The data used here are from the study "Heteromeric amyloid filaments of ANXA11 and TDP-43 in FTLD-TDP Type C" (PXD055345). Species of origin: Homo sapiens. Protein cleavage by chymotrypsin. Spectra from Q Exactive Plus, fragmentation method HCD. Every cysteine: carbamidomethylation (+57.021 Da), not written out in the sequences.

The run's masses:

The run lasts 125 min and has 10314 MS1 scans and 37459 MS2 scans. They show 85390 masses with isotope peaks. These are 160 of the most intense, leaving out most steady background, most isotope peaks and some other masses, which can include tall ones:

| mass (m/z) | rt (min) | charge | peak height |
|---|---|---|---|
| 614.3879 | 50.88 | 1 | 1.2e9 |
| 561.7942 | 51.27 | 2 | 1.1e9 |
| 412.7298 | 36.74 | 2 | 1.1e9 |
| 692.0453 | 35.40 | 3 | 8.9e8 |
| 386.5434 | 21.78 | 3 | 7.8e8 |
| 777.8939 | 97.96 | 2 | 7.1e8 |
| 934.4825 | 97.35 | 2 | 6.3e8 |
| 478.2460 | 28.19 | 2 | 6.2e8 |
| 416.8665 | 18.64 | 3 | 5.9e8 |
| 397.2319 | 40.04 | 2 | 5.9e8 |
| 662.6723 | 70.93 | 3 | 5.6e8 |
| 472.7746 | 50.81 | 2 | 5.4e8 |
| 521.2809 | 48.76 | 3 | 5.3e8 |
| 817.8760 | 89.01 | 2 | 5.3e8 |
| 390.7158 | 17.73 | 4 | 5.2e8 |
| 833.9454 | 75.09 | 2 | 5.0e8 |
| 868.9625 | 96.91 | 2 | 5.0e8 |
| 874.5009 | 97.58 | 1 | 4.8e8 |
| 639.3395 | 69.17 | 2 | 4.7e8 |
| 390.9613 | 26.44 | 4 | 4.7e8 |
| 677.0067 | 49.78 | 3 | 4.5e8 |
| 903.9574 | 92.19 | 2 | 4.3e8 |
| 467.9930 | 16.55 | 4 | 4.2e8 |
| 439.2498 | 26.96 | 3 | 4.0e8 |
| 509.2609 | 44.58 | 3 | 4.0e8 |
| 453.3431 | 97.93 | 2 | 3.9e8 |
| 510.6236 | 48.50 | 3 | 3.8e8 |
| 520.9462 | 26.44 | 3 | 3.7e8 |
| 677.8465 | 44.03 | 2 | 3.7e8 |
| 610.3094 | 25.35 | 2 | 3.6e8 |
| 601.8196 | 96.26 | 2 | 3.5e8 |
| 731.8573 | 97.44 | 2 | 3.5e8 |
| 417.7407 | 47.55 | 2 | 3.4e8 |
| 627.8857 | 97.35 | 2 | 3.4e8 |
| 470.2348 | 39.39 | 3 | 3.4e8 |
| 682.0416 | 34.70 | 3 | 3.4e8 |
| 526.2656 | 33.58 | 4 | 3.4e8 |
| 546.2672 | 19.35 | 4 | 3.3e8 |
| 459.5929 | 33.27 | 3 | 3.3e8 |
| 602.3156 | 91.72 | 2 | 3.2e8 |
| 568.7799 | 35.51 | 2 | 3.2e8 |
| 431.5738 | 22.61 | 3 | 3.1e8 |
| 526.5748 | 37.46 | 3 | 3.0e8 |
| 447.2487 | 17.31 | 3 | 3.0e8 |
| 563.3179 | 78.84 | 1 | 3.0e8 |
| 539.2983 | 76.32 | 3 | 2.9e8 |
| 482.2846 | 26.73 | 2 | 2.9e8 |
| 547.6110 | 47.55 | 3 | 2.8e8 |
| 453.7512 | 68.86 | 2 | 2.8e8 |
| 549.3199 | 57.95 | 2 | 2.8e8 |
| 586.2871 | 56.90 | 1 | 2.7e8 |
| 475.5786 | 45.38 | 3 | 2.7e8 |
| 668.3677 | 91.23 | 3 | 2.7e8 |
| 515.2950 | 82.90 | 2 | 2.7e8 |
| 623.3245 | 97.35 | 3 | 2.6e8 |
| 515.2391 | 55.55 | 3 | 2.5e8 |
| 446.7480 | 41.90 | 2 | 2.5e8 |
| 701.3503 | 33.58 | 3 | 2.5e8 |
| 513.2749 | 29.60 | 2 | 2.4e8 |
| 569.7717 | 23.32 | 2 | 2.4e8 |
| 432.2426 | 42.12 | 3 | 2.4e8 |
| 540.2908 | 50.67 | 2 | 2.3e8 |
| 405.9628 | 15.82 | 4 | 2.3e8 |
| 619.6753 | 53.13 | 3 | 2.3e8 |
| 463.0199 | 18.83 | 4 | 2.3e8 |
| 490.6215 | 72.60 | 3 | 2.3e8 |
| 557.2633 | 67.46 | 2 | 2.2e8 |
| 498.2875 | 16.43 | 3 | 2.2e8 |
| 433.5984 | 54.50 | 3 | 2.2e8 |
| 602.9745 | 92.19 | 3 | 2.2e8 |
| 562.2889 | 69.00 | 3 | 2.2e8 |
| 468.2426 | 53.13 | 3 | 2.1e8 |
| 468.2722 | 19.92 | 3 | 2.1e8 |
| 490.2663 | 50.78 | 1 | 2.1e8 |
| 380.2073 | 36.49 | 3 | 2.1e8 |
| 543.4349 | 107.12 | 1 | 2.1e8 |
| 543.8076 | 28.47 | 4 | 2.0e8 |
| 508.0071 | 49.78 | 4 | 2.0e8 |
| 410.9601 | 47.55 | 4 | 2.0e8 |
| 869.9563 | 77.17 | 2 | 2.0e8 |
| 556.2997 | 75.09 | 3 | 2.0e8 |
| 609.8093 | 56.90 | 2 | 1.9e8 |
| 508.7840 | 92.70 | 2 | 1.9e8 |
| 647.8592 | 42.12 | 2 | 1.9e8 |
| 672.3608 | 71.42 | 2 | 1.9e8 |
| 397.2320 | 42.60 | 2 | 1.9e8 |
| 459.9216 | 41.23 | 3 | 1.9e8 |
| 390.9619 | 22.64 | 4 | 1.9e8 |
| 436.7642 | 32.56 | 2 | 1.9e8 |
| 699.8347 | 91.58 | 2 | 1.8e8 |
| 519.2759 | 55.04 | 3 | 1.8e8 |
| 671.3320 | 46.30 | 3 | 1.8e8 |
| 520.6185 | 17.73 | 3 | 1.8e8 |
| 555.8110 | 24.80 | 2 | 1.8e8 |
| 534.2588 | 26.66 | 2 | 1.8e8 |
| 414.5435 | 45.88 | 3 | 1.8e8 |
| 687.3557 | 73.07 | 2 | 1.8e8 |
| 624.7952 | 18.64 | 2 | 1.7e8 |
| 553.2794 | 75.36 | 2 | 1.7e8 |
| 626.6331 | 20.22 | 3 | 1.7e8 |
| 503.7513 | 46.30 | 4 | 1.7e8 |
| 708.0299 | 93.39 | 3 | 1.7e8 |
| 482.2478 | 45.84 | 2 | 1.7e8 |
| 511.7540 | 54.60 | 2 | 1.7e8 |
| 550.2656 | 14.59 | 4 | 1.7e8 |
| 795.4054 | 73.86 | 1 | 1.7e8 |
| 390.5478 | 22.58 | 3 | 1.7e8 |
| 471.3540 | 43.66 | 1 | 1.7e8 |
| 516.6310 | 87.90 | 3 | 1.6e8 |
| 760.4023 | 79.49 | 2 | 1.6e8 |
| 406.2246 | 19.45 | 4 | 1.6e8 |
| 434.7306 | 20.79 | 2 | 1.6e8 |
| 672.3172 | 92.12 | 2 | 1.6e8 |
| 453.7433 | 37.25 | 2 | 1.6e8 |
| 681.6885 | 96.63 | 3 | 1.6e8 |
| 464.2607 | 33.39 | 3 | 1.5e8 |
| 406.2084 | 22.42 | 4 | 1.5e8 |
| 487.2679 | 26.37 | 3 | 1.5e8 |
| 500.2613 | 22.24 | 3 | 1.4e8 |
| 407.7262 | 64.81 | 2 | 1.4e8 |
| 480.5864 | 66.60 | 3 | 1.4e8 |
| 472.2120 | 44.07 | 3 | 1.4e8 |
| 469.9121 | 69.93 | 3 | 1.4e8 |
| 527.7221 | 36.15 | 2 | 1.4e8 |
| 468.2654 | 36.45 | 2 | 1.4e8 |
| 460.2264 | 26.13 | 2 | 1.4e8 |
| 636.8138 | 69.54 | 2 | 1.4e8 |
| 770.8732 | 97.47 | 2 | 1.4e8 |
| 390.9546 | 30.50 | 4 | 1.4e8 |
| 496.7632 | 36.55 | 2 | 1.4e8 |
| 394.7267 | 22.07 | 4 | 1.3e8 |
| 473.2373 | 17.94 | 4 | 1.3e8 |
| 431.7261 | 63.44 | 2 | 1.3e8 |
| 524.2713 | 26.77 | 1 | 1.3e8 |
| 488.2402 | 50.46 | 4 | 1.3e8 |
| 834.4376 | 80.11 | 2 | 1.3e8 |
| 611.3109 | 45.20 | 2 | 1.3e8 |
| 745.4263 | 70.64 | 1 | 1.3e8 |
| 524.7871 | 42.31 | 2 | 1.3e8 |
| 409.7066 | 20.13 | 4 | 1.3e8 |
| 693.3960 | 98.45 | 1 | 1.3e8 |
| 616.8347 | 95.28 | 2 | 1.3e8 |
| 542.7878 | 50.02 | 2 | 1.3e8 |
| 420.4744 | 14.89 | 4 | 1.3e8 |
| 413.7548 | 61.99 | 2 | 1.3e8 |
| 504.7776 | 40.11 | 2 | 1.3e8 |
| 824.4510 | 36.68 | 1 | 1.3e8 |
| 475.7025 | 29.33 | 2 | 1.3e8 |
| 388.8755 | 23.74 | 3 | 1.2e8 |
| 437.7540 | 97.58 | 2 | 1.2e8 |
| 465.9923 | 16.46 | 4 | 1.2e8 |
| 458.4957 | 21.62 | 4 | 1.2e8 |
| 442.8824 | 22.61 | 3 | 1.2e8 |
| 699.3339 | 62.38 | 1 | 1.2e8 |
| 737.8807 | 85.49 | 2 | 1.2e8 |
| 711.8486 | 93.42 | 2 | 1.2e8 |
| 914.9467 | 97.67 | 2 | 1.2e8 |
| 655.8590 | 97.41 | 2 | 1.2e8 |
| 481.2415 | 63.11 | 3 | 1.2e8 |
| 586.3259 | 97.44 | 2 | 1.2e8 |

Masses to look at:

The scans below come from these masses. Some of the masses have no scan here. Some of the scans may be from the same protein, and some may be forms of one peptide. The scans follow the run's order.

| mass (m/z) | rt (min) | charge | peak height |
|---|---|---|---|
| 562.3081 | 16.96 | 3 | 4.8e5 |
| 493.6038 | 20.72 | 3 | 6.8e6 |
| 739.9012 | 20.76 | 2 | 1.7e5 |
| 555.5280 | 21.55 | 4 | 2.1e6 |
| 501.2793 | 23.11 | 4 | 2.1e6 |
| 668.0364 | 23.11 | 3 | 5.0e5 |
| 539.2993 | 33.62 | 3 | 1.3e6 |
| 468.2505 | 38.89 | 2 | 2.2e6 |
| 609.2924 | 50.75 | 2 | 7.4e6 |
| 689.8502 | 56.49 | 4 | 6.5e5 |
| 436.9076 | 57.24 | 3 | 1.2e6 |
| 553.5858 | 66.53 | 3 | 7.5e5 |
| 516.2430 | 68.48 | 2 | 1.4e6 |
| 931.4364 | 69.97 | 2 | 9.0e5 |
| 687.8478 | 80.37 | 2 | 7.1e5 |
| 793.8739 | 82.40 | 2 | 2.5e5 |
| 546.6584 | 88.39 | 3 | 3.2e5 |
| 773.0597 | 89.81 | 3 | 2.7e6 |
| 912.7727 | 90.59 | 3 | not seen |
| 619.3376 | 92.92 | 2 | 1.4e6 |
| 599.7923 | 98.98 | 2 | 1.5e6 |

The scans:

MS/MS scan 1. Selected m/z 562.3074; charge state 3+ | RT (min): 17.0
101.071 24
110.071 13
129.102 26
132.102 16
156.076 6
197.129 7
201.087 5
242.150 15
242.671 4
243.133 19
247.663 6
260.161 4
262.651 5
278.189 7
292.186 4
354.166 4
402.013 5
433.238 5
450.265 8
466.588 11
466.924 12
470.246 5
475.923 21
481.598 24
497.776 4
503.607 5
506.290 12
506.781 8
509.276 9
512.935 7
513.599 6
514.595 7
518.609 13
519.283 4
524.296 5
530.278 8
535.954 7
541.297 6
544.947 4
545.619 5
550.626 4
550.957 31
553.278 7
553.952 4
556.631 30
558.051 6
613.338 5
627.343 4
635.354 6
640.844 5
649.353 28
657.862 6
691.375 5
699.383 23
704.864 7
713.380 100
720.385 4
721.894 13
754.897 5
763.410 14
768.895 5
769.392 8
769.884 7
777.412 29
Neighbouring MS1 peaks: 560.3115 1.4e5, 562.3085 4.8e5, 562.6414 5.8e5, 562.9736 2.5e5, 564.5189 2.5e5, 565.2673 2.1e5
Hits:
* RQKVAEQERTAQQL - 90%
* EIQRVRTQEREQI - 5%
Interpreted peaks under the best match: 713.380 [b12 2+], 556.631 [precursor-NH3 3+], 777.412 [b13 2+], 649.353 [b11 2+], 101.071 [Q immonium], 699.383 [y6-NH3], 243.133 [y2-NH3], 132.102 [y1], 242.150 [y2-H2O], 769.392 [b13-NH3 2+ 13C], 704.864 [b12-NH3 2+], 247.663 [b4-H2O 2+], 640.844 [b11-NH3 2+], 768.895 [b13-NH3 2+], 292.186 [b5 2+], 260.161 [y2]

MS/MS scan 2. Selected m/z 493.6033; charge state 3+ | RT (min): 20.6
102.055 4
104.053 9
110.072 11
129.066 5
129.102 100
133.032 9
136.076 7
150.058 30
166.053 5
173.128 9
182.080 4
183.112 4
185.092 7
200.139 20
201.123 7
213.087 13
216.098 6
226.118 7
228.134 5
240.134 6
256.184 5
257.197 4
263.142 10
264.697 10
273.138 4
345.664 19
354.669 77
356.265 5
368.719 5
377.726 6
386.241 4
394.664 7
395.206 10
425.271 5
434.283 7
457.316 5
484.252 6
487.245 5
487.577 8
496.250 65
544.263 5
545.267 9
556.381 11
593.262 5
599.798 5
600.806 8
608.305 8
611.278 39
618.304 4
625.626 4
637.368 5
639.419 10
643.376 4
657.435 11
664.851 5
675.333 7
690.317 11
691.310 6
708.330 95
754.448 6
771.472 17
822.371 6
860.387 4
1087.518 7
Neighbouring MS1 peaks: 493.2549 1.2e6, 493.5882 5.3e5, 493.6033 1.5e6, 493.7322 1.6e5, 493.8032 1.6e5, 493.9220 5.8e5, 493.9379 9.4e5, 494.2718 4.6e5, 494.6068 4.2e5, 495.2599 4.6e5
Hits:
* KKVTVTNPDTGRY - 99%
Interpreted peaks: 129.102 [b2 2+], 708.330 [y6], 354.669 [y6 2+], 496.250 [y4], 611.278 [y5], 345.664 [y6-H2O 2+], 771.472 [b7], 213.087 [int PD], 657.435 [b6], 556.381 [b5], 690.317 [y6-H2O], 395.206 [y3], 639.419 [b6-H2O], 173.128 [int VT-CO], 185.092 [int PD-CO], 201.123 [int VT], 136.076 [Y immonium], 822.371 [y7], 691.310 [y6-NH3], 216.098 [int TN], 754.448 [b7-NH3], 377.726 [b7-NH3 2+], 593.262 [y5-H2O], 457.316 [b4], 356.265 [b3], 182.080 [y1], 386.241 [b7 2+], 257.197 [b2], 183.112 [int VT-H2O]

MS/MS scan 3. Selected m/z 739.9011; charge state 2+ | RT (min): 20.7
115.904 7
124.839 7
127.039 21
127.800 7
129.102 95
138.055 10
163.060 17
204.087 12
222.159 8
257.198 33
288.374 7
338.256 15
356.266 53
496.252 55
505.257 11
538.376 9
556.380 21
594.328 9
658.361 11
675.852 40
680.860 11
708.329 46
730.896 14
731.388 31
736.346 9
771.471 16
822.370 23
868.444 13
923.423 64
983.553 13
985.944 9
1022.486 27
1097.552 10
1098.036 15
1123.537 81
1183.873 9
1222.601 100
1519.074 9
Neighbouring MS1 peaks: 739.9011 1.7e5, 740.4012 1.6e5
Same neutral mass as scan 2, in a different charge state and at about the same time. Recurring here: that scan's b2, b3, b5, b7, y4, y6 and y7.
Hits:
* KKVTVTNPDTGRY - 99%
Interpreted peaks: 1222.601 [y11], 1123.537 [y10], 923.423 [y8], 496.252 [y4], 356.266 [b3], 708.329 [y6], 675.852 [y12 2+], 257.198 [b2], 731.388 [precursor-NH3 2+], 1022.486 [y9], 822.370 [y7], 556.380 [b5], 771.471 [b7], 338.256 [b3-H2O], 730.896 [precursor-H2O 2+], 983.553 [b9], 538.376 [b5-H2O]

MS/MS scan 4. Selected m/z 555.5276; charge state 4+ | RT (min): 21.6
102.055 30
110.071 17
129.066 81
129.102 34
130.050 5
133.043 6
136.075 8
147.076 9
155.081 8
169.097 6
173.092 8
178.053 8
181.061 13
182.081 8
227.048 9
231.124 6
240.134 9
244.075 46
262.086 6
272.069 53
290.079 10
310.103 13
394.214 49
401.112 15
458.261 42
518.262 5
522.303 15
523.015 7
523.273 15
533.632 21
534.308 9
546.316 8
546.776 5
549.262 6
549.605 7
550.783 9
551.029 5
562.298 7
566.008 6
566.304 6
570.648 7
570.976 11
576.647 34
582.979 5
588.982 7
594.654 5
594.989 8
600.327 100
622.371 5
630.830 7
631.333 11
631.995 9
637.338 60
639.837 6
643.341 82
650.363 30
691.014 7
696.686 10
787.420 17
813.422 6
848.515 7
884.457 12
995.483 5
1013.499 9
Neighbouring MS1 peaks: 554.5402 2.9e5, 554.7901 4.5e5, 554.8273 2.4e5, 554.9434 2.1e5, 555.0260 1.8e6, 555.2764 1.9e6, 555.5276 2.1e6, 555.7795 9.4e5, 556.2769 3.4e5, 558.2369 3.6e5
Hits:
* ECEAENIRGKDKHQARIY isolated at M+2 - 99%
Interpreted peaks: 600.327 [y15 3+], 643.341 [y16 3+], 272.069 [b2-H2O], 394.214 [y6 2+], 458.261 [y7 2+], 576.647 [y14 3+], 102.055 [a1], 650.363 [y5], 533.632 [y13 3+], 787.420 [y6], 110.071 [H immonium], 401.112 [b3-H2O], 522.303 [y4], 696.686 [y17 3+], 290.079 [b2], 182.081 [y1], 136.075 [Y immonium], 262.086 [a2], 133.043 [C(cam) immonium]

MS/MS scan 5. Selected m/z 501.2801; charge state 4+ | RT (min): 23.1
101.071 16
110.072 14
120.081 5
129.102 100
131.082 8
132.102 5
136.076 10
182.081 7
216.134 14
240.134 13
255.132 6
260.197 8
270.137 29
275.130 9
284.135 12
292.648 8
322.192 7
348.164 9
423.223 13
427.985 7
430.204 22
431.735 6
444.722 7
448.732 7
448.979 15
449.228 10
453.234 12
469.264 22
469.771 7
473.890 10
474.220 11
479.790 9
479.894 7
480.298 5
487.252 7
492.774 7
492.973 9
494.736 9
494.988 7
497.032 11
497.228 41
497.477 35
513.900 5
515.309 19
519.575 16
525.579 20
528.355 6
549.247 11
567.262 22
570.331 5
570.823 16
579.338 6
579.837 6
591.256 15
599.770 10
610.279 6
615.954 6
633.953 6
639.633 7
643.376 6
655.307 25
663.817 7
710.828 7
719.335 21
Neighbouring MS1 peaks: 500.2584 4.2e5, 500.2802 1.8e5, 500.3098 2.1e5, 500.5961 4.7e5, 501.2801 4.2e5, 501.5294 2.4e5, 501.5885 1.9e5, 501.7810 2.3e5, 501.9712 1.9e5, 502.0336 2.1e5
Hits:
* SKKLADSDQASKVQQQKL - 90%
Interpreted peaks: 515.309 [y9 2+], 101.071 [Q immonium], 570.823 [y10-NH3 2+], 216.134 [b2], 423.223 [b8 2+], 497.032 [precursor-NH3 4+], 479.790 [y8 2+], 260.197 [y2], 487.252 [b9 2+], 322.192 [b6 2+], 579.837 [y10 2+ 13C], 579.338 [y10 2+], 643.376 [b6], 528.355 [b5], 570.331 [y10-H2O 2+], 132.102 [y1]

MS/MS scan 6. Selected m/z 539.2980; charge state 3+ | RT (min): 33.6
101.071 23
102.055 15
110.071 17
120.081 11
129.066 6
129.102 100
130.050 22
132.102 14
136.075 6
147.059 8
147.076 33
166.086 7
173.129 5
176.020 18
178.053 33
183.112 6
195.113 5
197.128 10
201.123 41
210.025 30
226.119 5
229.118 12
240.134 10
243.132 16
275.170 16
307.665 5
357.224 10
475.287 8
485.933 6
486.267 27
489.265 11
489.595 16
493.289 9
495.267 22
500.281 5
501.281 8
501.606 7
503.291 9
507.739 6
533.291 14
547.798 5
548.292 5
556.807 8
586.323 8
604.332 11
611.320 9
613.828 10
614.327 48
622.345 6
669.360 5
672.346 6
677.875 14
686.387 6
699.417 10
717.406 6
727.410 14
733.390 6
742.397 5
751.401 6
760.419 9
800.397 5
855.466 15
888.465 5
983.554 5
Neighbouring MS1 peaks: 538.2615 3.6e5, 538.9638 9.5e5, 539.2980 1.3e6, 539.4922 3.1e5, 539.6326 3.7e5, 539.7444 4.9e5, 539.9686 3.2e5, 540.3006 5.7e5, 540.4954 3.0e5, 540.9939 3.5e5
Hits:
* RSLEQLQKENKEL isolated at M+1 - 99%
Interpreted peaks: 614.327 [b5], 486.267 [b4], 101.071 [Q immonium], 243.132 [y2-H2O], 102.055 [E immonium], 855.466 [b7], 533.291 [precursor-NH3 3+], 677.875 [b11 2+], 727.410 [b6], 132.102 [y1], 613.828 [b10 2+], 357.224 [b3], 699.417 [a6], 760.419 [y6], 501.281 [y8 2+], 556.807 [b9 2+], 733.390 [b12-H2O 2+], 742.397 [b12 2+], 547.798 [b9-H2O 2+], 307.665 [b5 2+], 500.281 [int KENK], 669.360 [b11-NH3 2+], 983.554 [b8], 548.292 [b9-NH3 2+]

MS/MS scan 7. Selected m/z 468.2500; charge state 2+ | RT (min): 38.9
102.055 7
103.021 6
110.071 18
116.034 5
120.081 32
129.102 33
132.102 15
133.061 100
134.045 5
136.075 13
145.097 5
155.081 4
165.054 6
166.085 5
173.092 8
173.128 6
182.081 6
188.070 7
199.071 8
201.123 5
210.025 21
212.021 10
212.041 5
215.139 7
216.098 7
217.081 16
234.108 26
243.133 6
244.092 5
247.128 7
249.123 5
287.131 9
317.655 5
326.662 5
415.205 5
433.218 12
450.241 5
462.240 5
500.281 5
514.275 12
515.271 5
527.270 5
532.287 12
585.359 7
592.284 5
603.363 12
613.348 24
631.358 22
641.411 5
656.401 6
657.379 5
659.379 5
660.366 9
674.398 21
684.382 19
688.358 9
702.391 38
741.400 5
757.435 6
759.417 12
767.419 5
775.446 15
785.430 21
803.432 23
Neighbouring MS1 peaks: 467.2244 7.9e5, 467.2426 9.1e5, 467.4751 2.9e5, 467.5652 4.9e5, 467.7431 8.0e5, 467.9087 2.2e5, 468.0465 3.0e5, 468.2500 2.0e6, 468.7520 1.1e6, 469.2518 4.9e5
Hits:
* EFRVVATN - 99%
Interpreted peaks: 133.061 [y1], 702.391 [b6], 120.081 [F immonium], 234.108 [y2], 613.348 [b5-H2O], 803.432 [b7], 631.358 [b5], 785.430 [b7-H2O], 674.398 [a6], 684.382 [b6-H2O], 217.081 [y2-NH3], 775.446 [a7], 532.287 [b4], 433.218 [b3], 514.275 [b4-H2O], 603.363 [a5], 287.131 [y3-H2O], 173.092 [int AT], 216.098 [y2-H2O], 102.055 [a1], 116.034 [y1-NH3], 659.379 [y6], 249.123 [a2], 415.205 [b3-H2O], 145.097 [int AT-CO], 155.081 [int AT-H2O]

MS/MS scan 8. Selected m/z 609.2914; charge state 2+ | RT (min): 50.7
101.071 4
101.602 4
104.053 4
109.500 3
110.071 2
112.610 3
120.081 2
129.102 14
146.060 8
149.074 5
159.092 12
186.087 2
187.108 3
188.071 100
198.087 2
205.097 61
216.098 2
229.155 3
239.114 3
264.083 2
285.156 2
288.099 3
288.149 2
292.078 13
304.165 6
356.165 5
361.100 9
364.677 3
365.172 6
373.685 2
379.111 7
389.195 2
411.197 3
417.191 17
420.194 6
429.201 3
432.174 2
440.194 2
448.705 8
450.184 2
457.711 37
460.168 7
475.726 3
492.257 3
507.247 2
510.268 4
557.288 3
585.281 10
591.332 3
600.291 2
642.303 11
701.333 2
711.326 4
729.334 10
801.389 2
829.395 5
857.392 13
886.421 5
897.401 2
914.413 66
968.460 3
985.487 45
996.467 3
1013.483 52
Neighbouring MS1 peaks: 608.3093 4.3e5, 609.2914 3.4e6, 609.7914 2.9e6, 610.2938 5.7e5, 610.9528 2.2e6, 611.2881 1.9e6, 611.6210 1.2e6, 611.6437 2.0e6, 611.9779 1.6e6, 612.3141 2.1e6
Hits:
* RMEPAGSQGVW - 99%
Interpreted peaks: 914.413 [b9], 205.097 [y1], 1013.483 [b10], 985.487 [a10], 457.711 [b9 2+], 417.191 [b3], 857.392 [b8], 159.092 [W immonium], 642.303 [b6], 585.281 [b5], 729.334 [b7], 448.705 [b9-H2O 2+], 304.165 [y2], 420.194 [b8-H2O 2+], 365.172 [b7 2+], 886.421 [a9], 829.395 [a8], 356.165 [b7-H2O 2+], 711.326 [b7-H2O], 104.053 [M immonium], 101.071 [Q immonium], 429.201 [b8 2+], 557.288 [a5], 389.195 [a3], 216.098 [int SQ], 198.087 [int SQ-H2O], 600.291 [precursor-H2O 2+], 801.389 [y8], 186.087 [int QG], 507.247 [b10 2+], 288.149 [b2], 285.156 [int QGV]

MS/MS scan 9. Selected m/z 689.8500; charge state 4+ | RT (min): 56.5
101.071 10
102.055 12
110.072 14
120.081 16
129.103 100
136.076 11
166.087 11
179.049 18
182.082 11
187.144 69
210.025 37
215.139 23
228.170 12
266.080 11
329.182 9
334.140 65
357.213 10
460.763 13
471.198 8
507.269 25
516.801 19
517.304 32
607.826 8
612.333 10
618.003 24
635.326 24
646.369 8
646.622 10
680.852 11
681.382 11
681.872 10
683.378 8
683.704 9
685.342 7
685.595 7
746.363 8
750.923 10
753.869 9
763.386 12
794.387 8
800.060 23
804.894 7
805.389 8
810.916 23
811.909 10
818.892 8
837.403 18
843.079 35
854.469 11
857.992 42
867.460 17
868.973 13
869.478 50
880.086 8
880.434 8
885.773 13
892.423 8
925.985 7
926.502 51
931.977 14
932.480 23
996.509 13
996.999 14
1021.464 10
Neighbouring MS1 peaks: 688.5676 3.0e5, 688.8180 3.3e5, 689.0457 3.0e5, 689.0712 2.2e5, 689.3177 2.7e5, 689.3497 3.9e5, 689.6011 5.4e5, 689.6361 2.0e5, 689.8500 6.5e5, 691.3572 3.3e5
Hits:
* VKEPARAGDRQPEWLEEQQGRQF isolated at M+2 - 90%
Interpreted peaks: 843.079 [y21 3+], 507.269 [y4], 635.326 [y5], 810.916 [b14 2+], 932.480 [b16 2+ 13C], 800.060 [y20 3+], 867.460 [b15 2+], 120.081 [F immonium], 931.977 [b16 2+], 885.773 [y22 3+], 996.509 [b17 2+], 763.386 [y6], 228.170 [b2], 102.055 [E immonium], 166.087 [y1], 101.071 [Q immonium], 357.213 [b3], 1021.464 [y8], 746.363 [y6-NH3], 892.423 [y7]

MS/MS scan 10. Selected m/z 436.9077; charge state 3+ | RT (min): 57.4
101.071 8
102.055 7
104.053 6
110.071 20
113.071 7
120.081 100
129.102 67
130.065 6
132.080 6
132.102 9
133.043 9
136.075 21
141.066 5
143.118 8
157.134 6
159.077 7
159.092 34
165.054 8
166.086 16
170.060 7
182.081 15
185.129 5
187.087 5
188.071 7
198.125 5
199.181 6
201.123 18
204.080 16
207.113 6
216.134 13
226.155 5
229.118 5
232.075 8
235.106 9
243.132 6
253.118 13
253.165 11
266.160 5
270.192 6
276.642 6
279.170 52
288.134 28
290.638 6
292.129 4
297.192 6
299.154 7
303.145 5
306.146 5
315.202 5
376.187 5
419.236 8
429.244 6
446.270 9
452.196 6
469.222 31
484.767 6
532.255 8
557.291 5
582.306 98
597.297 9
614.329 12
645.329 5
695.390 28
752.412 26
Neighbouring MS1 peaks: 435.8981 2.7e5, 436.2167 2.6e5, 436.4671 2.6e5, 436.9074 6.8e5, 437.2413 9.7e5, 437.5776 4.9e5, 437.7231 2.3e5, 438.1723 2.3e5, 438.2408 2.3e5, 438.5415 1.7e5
Hits:
* SKVNQGLIRMY - 99%
Interpreted peaks: 582.306 [y4], 469.222 [y3], 695.390 [y5], 752.412 [y6], 136.075 [Y immonium], 182.081 [y1], 216.134 [b2], 614.329 [b6], 597.297 [b6-NH3], 101.071 [Q immonium], 299.154 [b6-NH3 2+], 297.192 [b3-H2O], 104.053 [M immonium], 452.196 [y3-NH3], 429.244 [b4], 198.125 [b2-H2O], 315.202 [b3]

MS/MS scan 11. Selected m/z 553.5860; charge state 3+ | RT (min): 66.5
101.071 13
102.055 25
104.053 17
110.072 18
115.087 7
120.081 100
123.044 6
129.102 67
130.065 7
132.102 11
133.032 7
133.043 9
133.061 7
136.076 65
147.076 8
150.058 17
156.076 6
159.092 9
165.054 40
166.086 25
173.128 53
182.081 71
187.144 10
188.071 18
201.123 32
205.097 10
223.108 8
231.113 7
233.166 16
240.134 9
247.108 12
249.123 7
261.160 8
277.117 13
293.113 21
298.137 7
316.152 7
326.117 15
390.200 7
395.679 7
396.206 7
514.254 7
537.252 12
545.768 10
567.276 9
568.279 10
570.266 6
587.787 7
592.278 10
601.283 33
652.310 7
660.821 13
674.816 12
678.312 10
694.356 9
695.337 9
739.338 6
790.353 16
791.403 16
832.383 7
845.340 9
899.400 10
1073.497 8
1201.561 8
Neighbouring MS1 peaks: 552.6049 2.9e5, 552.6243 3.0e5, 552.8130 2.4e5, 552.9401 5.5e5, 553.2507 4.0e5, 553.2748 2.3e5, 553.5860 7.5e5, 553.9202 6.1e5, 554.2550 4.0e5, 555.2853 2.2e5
Hits:
* SSKSPRDWEQFEY - 90%
Interpreted peaks: 120.081 [F immonium], 182.081 [y1], 136.076 [Y immonium], 601.283 [b10 2+], 102.055 [E immonium], 293.113 [y2-H2O], 101.071 [Q immonium], 674.816 [b11 2+], 537.252 [b9 2+], 592.278 [b10-H2O 2+], 159.092 [W immonium], 1201.561 [b10], 1073.497 [b9], 147.076 [a2], 390.200 [b4], 739.338 [b12 2+]

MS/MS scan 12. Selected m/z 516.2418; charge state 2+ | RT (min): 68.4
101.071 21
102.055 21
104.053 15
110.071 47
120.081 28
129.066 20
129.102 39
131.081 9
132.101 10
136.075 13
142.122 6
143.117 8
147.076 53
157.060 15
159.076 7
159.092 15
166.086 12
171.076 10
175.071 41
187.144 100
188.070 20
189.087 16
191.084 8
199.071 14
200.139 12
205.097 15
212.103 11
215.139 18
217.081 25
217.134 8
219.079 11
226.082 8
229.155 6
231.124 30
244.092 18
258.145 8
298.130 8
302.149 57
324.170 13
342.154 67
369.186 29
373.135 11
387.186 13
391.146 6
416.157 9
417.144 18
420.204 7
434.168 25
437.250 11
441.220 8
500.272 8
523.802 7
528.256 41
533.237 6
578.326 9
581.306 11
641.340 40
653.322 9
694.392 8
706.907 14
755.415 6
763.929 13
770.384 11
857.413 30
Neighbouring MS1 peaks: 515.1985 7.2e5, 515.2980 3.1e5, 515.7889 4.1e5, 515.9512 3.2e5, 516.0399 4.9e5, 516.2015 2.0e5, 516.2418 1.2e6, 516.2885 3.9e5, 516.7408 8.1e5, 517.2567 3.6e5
Hits:
* SSSEISVHW - 99%
Interpreted peaks: 342.154 [y2], 147.076 [a2], 110.071 [H immonium], 528.256 [y4], 175.071 [b2], 641.340 [y5], 857.413 [y7], 102.055 [E immonium], 244.092 [b3-H2O], 205.097 [y1], 157.060 [b2-H2O], 159.092 [W immonium], 437.250 [int ISVH], 770.384 [y6], 373.135 [b4-H2O], 441.220 [y3], 420.204 [y7-H2O 2+], 391.146 [b4]

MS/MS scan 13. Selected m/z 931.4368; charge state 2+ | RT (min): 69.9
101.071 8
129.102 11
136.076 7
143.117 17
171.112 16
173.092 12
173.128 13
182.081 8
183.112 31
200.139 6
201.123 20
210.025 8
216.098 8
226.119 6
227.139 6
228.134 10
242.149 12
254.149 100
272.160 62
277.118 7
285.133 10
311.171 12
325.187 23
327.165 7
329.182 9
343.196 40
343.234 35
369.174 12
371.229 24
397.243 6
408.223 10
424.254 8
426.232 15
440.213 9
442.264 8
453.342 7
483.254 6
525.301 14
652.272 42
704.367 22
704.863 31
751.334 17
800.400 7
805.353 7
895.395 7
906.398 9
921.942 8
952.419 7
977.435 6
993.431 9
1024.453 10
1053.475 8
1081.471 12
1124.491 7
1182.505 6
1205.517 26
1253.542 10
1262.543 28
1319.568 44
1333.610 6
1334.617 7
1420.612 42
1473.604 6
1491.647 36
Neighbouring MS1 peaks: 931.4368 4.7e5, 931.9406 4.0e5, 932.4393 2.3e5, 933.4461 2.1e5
Hits:
* VTAVATGGPDNQVHFEGY - 99%
Interpreted peaks: 254.149 [b3-H2O], 272.160 [b3], 1319.568 [y12], 652.272 [y5], 1420.612 [y13], 343.196 [int TAVA], 1491.647 [y14], 343.234 [a4], 183.112 [b2-H2O], 1262.543 [y11], 1205.517 [y10], 371.229 [b4], 201.123 [b2], 751.334 [y6], 143.117 [int AV-CO], 171.112 [int AV], 525.301 [b6-H2O], 173.128 [a2], 173.092 [int TA], 242.149 [int AVA], 285.133 [int HF], 228.134 [int QV], 329.182 [int VATG], 993.431 [y8], 182.081 [y1], 424.254 [b5-H2O], 442.264 [b5], 216.098 [int TGG], 101.071 [Q immonium], 136.076 [Y immonium], 277.118 [int FE], 200.139 [int QV-CO]

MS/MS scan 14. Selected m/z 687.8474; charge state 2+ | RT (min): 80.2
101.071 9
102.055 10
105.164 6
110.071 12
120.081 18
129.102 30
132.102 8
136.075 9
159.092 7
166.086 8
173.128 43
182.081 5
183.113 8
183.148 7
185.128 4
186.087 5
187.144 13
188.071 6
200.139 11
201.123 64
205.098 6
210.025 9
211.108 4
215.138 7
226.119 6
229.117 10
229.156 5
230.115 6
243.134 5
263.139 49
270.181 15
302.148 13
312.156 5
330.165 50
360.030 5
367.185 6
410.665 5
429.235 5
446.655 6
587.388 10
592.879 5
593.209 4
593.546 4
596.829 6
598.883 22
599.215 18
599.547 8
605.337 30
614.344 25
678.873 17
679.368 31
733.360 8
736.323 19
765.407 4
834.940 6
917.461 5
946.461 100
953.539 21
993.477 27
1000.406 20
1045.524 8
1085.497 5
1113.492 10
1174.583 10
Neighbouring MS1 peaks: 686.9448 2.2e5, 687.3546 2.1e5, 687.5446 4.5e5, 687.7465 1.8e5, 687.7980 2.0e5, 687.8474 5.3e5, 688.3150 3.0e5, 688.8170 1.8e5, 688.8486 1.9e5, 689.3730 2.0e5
Hits:
* SIEVPIPRDGEY - 90%
Interpreted peaks: 946.461 [y8], 201.123 [b2], 330.165 [b3], 173.128 [a2], 736.323 [y6], 102.055 [E immonium], 1174.583 [y10], 136.075 [Y immonium], 183.113 [b2-H2O], 1045.524 [y9], 312.156 [b3-H2O], 182.081 [y1], 429.235 [b4]

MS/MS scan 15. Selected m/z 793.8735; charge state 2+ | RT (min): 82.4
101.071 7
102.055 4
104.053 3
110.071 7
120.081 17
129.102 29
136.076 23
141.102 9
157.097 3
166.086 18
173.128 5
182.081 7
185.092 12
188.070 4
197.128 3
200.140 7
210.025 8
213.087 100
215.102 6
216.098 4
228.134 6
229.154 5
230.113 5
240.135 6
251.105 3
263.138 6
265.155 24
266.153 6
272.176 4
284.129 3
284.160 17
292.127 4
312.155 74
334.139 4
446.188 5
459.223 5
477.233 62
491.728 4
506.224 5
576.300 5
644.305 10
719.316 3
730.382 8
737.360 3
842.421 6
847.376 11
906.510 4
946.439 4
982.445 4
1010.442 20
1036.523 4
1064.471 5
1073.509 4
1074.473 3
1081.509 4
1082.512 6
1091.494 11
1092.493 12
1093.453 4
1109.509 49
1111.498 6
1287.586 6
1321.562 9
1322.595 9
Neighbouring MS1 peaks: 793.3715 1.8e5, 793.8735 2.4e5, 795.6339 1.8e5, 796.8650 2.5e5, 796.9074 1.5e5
Hits:
* AKESSSEQYVPDVF isolated at M+1 - 99%
Interpreted peaks: 213.087 [int PD], 312.155 [b3-NH3], 477.233 [y4], 1109.509 [b10], 265.155 [y2], 136.076 [Y immonium], 1010.442 [b9], 166.086 [y1], 120.081 [F immonium], 185.092 [int PD-CO], 1092.493 [b10-NH3], 1091.494 [b10-H2O], 847.376 [b8], 101.071 [Q immonium], 200.140 [b2], 215.102 [int DV], 1082.512 [a10 13C], 263.138 [int YV], 459.223 [y4-H2O], 576.300 [y5], 102.055 [E immonium], 1081.509 [a10], 982.445 [a9], 292.127 [int QY], 197.128 [int VP], 719.316 [b7]

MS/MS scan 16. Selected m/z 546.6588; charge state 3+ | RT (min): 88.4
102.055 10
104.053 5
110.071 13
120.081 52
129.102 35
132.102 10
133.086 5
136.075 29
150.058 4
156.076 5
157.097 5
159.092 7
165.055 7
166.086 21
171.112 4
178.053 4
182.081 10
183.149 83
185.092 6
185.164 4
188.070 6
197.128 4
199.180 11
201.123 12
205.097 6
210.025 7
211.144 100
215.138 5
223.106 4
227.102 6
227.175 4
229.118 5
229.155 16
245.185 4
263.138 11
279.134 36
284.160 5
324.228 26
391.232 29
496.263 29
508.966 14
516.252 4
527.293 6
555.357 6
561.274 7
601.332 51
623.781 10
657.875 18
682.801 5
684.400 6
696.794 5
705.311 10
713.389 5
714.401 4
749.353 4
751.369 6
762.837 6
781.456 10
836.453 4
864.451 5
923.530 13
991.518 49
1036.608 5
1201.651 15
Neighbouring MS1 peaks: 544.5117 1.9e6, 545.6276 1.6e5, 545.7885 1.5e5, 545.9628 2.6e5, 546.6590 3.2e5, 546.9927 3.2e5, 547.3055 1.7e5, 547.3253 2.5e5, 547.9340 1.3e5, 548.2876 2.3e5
Hits:
* IPLIPIPERTTKPY - 90%
Interpreted peaks: 211.144 [b2], 183.149 [a2], 601.332 [y10 2+], 991.518 [y8], 279.134 [y2], 136.075 [Y immonium], 496.263 [y8 2+], 324.228 [b3], 657.875 [y11 2+], 1201.651 [y10], 508.966 [y13 3+], 199.180 [int LI-CO], 102.055 [E immonium], 182.081 [y1], 227.102 [int PE], 713.389 [int PERTTK], 227.175 [int LI]

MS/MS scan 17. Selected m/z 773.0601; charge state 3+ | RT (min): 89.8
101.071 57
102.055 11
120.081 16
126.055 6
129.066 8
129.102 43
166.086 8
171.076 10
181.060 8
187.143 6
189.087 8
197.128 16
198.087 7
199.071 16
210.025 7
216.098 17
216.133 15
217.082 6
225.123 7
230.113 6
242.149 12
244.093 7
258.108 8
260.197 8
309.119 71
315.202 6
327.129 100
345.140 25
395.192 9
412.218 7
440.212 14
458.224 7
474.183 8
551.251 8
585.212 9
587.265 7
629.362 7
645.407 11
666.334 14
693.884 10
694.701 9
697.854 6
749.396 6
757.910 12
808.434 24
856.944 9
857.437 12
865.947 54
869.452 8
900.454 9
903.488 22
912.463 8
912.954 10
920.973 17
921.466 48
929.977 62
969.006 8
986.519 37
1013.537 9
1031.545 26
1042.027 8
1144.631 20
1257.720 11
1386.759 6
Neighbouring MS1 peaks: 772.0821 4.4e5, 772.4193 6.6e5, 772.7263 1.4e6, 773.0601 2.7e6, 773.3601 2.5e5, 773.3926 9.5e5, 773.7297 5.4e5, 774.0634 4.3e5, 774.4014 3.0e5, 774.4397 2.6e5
Hits: none found

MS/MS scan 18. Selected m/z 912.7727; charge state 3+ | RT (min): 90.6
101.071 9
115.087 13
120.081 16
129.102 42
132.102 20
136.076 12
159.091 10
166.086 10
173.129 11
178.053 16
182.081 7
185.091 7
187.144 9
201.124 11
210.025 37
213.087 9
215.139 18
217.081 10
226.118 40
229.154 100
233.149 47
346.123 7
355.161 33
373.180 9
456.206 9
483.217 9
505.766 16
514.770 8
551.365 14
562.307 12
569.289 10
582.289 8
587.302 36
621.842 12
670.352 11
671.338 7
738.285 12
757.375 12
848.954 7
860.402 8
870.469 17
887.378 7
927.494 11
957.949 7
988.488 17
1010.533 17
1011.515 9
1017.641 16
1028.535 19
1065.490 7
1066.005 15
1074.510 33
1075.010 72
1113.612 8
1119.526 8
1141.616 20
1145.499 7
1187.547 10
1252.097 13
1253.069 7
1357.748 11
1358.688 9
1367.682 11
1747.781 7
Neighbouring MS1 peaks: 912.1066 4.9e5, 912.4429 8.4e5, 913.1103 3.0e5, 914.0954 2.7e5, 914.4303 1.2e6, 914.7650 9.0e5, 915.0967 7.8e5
Hits:
* ESRPSLSLGTITDEEMKTGDPQETL isolated at M+2 - 99%
Interpreted peaks: 1075.010 [b20 2+ 13C], 233.149 [y2], 587.302 [y5], 355.161 [int PQE], 1074.510 [b20 2+], 1141.616 [b11], 132.102 [y1], 1028.535 [b10], 215.139 [y2-H2O], 988.488 [y9], 1010.533 [b10-H2O], 870.469 [b8], 505.766 [b10-H2O 2+], 1066.005 [b20-NH3 2+], 621.842 [b12 2+], 562.307 [b11-H2O 2+], 757.375 [b7], 927.494 [b9], 670.352 [b6], 217.081 [b2], 569.289 [y5-H2O], 373.180 [b3], 101.071 [Q immonium], 1011.515 [b10-NH3], 456.206 [int PQET], 860.402 [y8], 514.770 [b10 2+], 1119.526 [y10], 1065.490 [b20-H2O 2+], 346.123 [int TDE]

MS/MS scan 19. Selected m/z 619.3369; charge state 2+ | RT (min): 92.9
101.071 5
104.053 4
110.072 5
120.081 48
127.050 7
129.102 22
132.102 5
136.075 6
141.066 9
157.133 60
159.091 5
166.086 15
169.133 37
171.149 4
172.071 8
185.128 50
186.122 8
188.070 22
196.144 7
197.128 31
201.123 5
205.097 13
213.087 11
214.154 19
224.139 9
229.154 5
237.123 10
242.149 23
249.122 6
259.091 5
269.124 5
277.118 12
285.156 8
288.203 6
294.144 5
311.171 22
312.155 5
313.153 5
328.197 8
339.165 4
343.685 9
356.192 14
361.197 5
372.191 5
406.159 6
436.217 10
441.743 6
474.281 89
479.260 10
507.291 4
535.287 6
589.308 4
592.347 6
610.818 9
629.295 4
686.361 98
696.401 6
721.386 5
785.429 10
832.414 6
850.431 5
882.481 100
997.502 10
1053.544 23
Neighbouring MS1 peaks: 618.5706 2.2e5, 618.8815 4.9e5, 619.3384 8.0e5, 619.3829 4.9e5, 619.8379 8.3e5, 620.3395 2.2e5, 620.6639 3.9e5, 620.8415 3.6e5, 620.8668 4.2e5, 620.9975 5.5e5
Hits:
* ALGNPVPDIRW - 99%
Interpreted peaks: 882.481 [y7], 686.361 [y5], 474.281 [y3], 157.133 [a2], 185.128 [b2], 169.133 [int PV-CO], 197.128 [int PV], 1053.544 [y9], 242.149 [b3], 311.171 [int NPV], 214.154 [a3], 356.192 [b4], 205.097 [y1], 213.087 [int PD], 436.217 [b5-NH3], 785.429 [y6], 610.818 [precursor-NH3 2+], 343.685 [y5 2+], 224.139 [b3-H2O], 328.197 [a4], 285.156 [int LGN], 172.071 [int GN], 441.743 [y7 2+], 535.287 [b6-NH3], 312.155 [int VPD], 159.091 [W immonium], 269.124 [int GNP], 361.197 [y2], 339.165 [b4-NH3], 589.308 [y4]
Further peaks fit a co-eluting peptide: QLFEELGKGAF, 2+, precursor 619.82. Ions: 166.086 [y1], 237.123 [y2], 294.144 [y3], 479.260 [y5], 592.347 [y6], 721.386 [y7], 850.431 [y8], 997.502 [y9]

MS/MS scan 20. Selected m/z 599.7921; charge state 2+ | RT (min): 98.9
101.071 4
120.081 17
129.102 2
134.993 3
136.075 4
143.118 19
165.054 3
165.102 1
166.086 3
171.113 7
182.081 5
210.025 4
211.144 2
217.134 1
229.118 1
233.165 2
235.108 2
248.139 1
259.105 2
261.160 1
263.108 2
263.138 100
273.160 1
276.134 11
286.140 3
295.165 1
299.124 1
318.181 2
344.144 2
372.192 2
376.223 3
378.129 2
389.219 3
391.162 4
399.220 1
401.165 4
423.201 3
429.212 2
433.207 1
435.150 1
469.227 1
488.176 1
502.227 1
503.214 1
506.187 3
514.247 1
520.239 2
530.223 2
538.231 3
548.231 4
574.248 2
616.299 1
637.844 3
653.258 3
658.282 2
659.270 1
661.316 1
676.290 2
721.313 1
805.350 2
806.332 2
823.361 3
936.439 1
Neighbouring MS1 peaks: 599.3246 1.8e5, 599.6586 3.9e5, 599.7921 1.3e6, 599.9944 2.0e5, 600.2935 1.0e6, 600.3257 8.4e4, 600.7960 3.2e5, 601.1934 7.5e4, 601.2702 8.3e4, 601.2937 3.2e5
Hits:
* GLDDFQFLPF - 99%
Interpreted peaks: 263.138 [y2], 143.118 [a2], 120.081 [F immonium], 276.134 [int FQ], 171.113 [b2], 391.162 [int DFQ], 101.071 [Q immonium], 401.165 [b4], 548.231 [b5], 166.086 [y1], 823.361 [b7], 423.201 [int FQF], 376.223 [y3], 286.140 [b3], 506.187 [int DDFQ], 538.231 [int DFQF], 389.219 [int QFL], 676.290 [b6], 520.239 [a5], 378.129 [int DDF], 805.350 [b7-H2O], 233.165 [int FL-CO], 806.332 [b7-NH3], 658.282 [b6-H2O], 530.223 [b5-H2O], 344.144 [int LDD], 211.144 [int LP], 261.160 [int FL], 248.139 [int FQ-CO], 659.270 [b6-NH3], 229.118 [int LD], 936.439 [b8]

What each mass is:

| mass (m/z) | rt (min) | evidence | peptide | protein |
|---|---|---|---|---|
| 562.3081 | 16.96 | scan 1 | RQKVAEQERTAQQL | NUMA1 |
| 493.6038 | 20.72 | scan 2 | KKVTVTNPDTGRY | CNTN1 |
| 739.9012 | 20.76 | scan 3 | KKVTVTNPDTGRY | CNTN1 |
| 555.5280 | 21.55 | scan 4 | ECEAENIRGKDKHQARIY isolated at M+2 | CNTN1 |
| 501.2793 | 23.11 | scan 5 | SKKLADSDQASKVQQQKL | NUMA1 |
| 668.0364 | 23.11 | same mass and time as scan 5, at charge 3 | SKKLADSDQASKVQQQKL | NUMA1 |
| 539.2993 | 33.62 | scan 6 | RSLEQLQKENKEL isolated at M+1 | NUMA1 |
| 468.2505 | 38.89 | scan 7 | EFRVVATN | CNTN1 (or a close relative) |
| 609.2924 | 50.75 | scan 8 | RMEPAGSQGVW | PTPA |
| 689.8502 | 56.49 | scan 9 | VKEPARAGDRQPEWLEEQQGRQF isolated at M+2 | NUMA1 |
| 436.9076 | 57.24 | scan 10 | SKVNQGLIRMY | PTPA |
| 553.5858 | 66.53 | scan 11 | SSKSPRDWEQFEY | NUMA1 |
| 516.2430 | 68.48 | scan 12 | SSSEISVHW | CNTN1 |
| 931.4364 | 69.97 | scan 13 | VTAVATGGPDNQVHFEGY | NPLOC4 |
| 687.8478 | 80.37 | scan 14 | SIEVPIPRDGEY | CNTN1 |
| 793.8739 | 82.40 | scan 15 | AKESSSEQYVPDVF isolated at M+1 | NPLOC4 |
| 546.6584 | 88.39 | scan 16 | IPLIPIPERTTKPY | CNTN1 |
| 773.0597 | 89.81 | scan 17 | unknown | - |
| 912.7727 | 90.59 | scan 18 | ESRPSLSLGTITDEEMKTGDPQETL isolated at M+2 | NUMA1 |
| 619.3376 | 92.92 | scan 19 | ALGNPVPDIRW | CNTN1 |
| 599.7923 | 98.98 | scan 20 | GLDDFQFLPF | PTPA |

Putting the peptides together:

- Scans 1, 5, 6, 9, 11 and 18: 6 peptides of Nuclear mitotic apparatus protein 1 (NUMA1, Q14980). These scans cover residues 109-121, 938-960, 1413-1426, 1555-1572, 1636-1648 and 1941-1965 of its 2115 residues.
- Scans 2, 3, 4, 7, 12, 14, 16 and 19: 7 peptides of Contactin-1 (CNTN1, Q12860). These scans cover residues 227-240, 265-275, 309-326, 678-685, 755-767, 821-829 and 961-972 of its 1018 residues. 1 of the peptides could also come from a close relative.
- Scans 8, 10 and 20: 3 peptides of Serine/threonine-protein phosphatase 2A activator (PTPA, Q15257). These scans cover residues 235-255 and 320-330 of its 358 residues.
- Scans 13 and 15: 2 peptides of Nuclear protein localization protein 4 homolog (NPLOC4, Q8TAT6). These scans cover residues 368-385 and 412-425 of its 608 residues.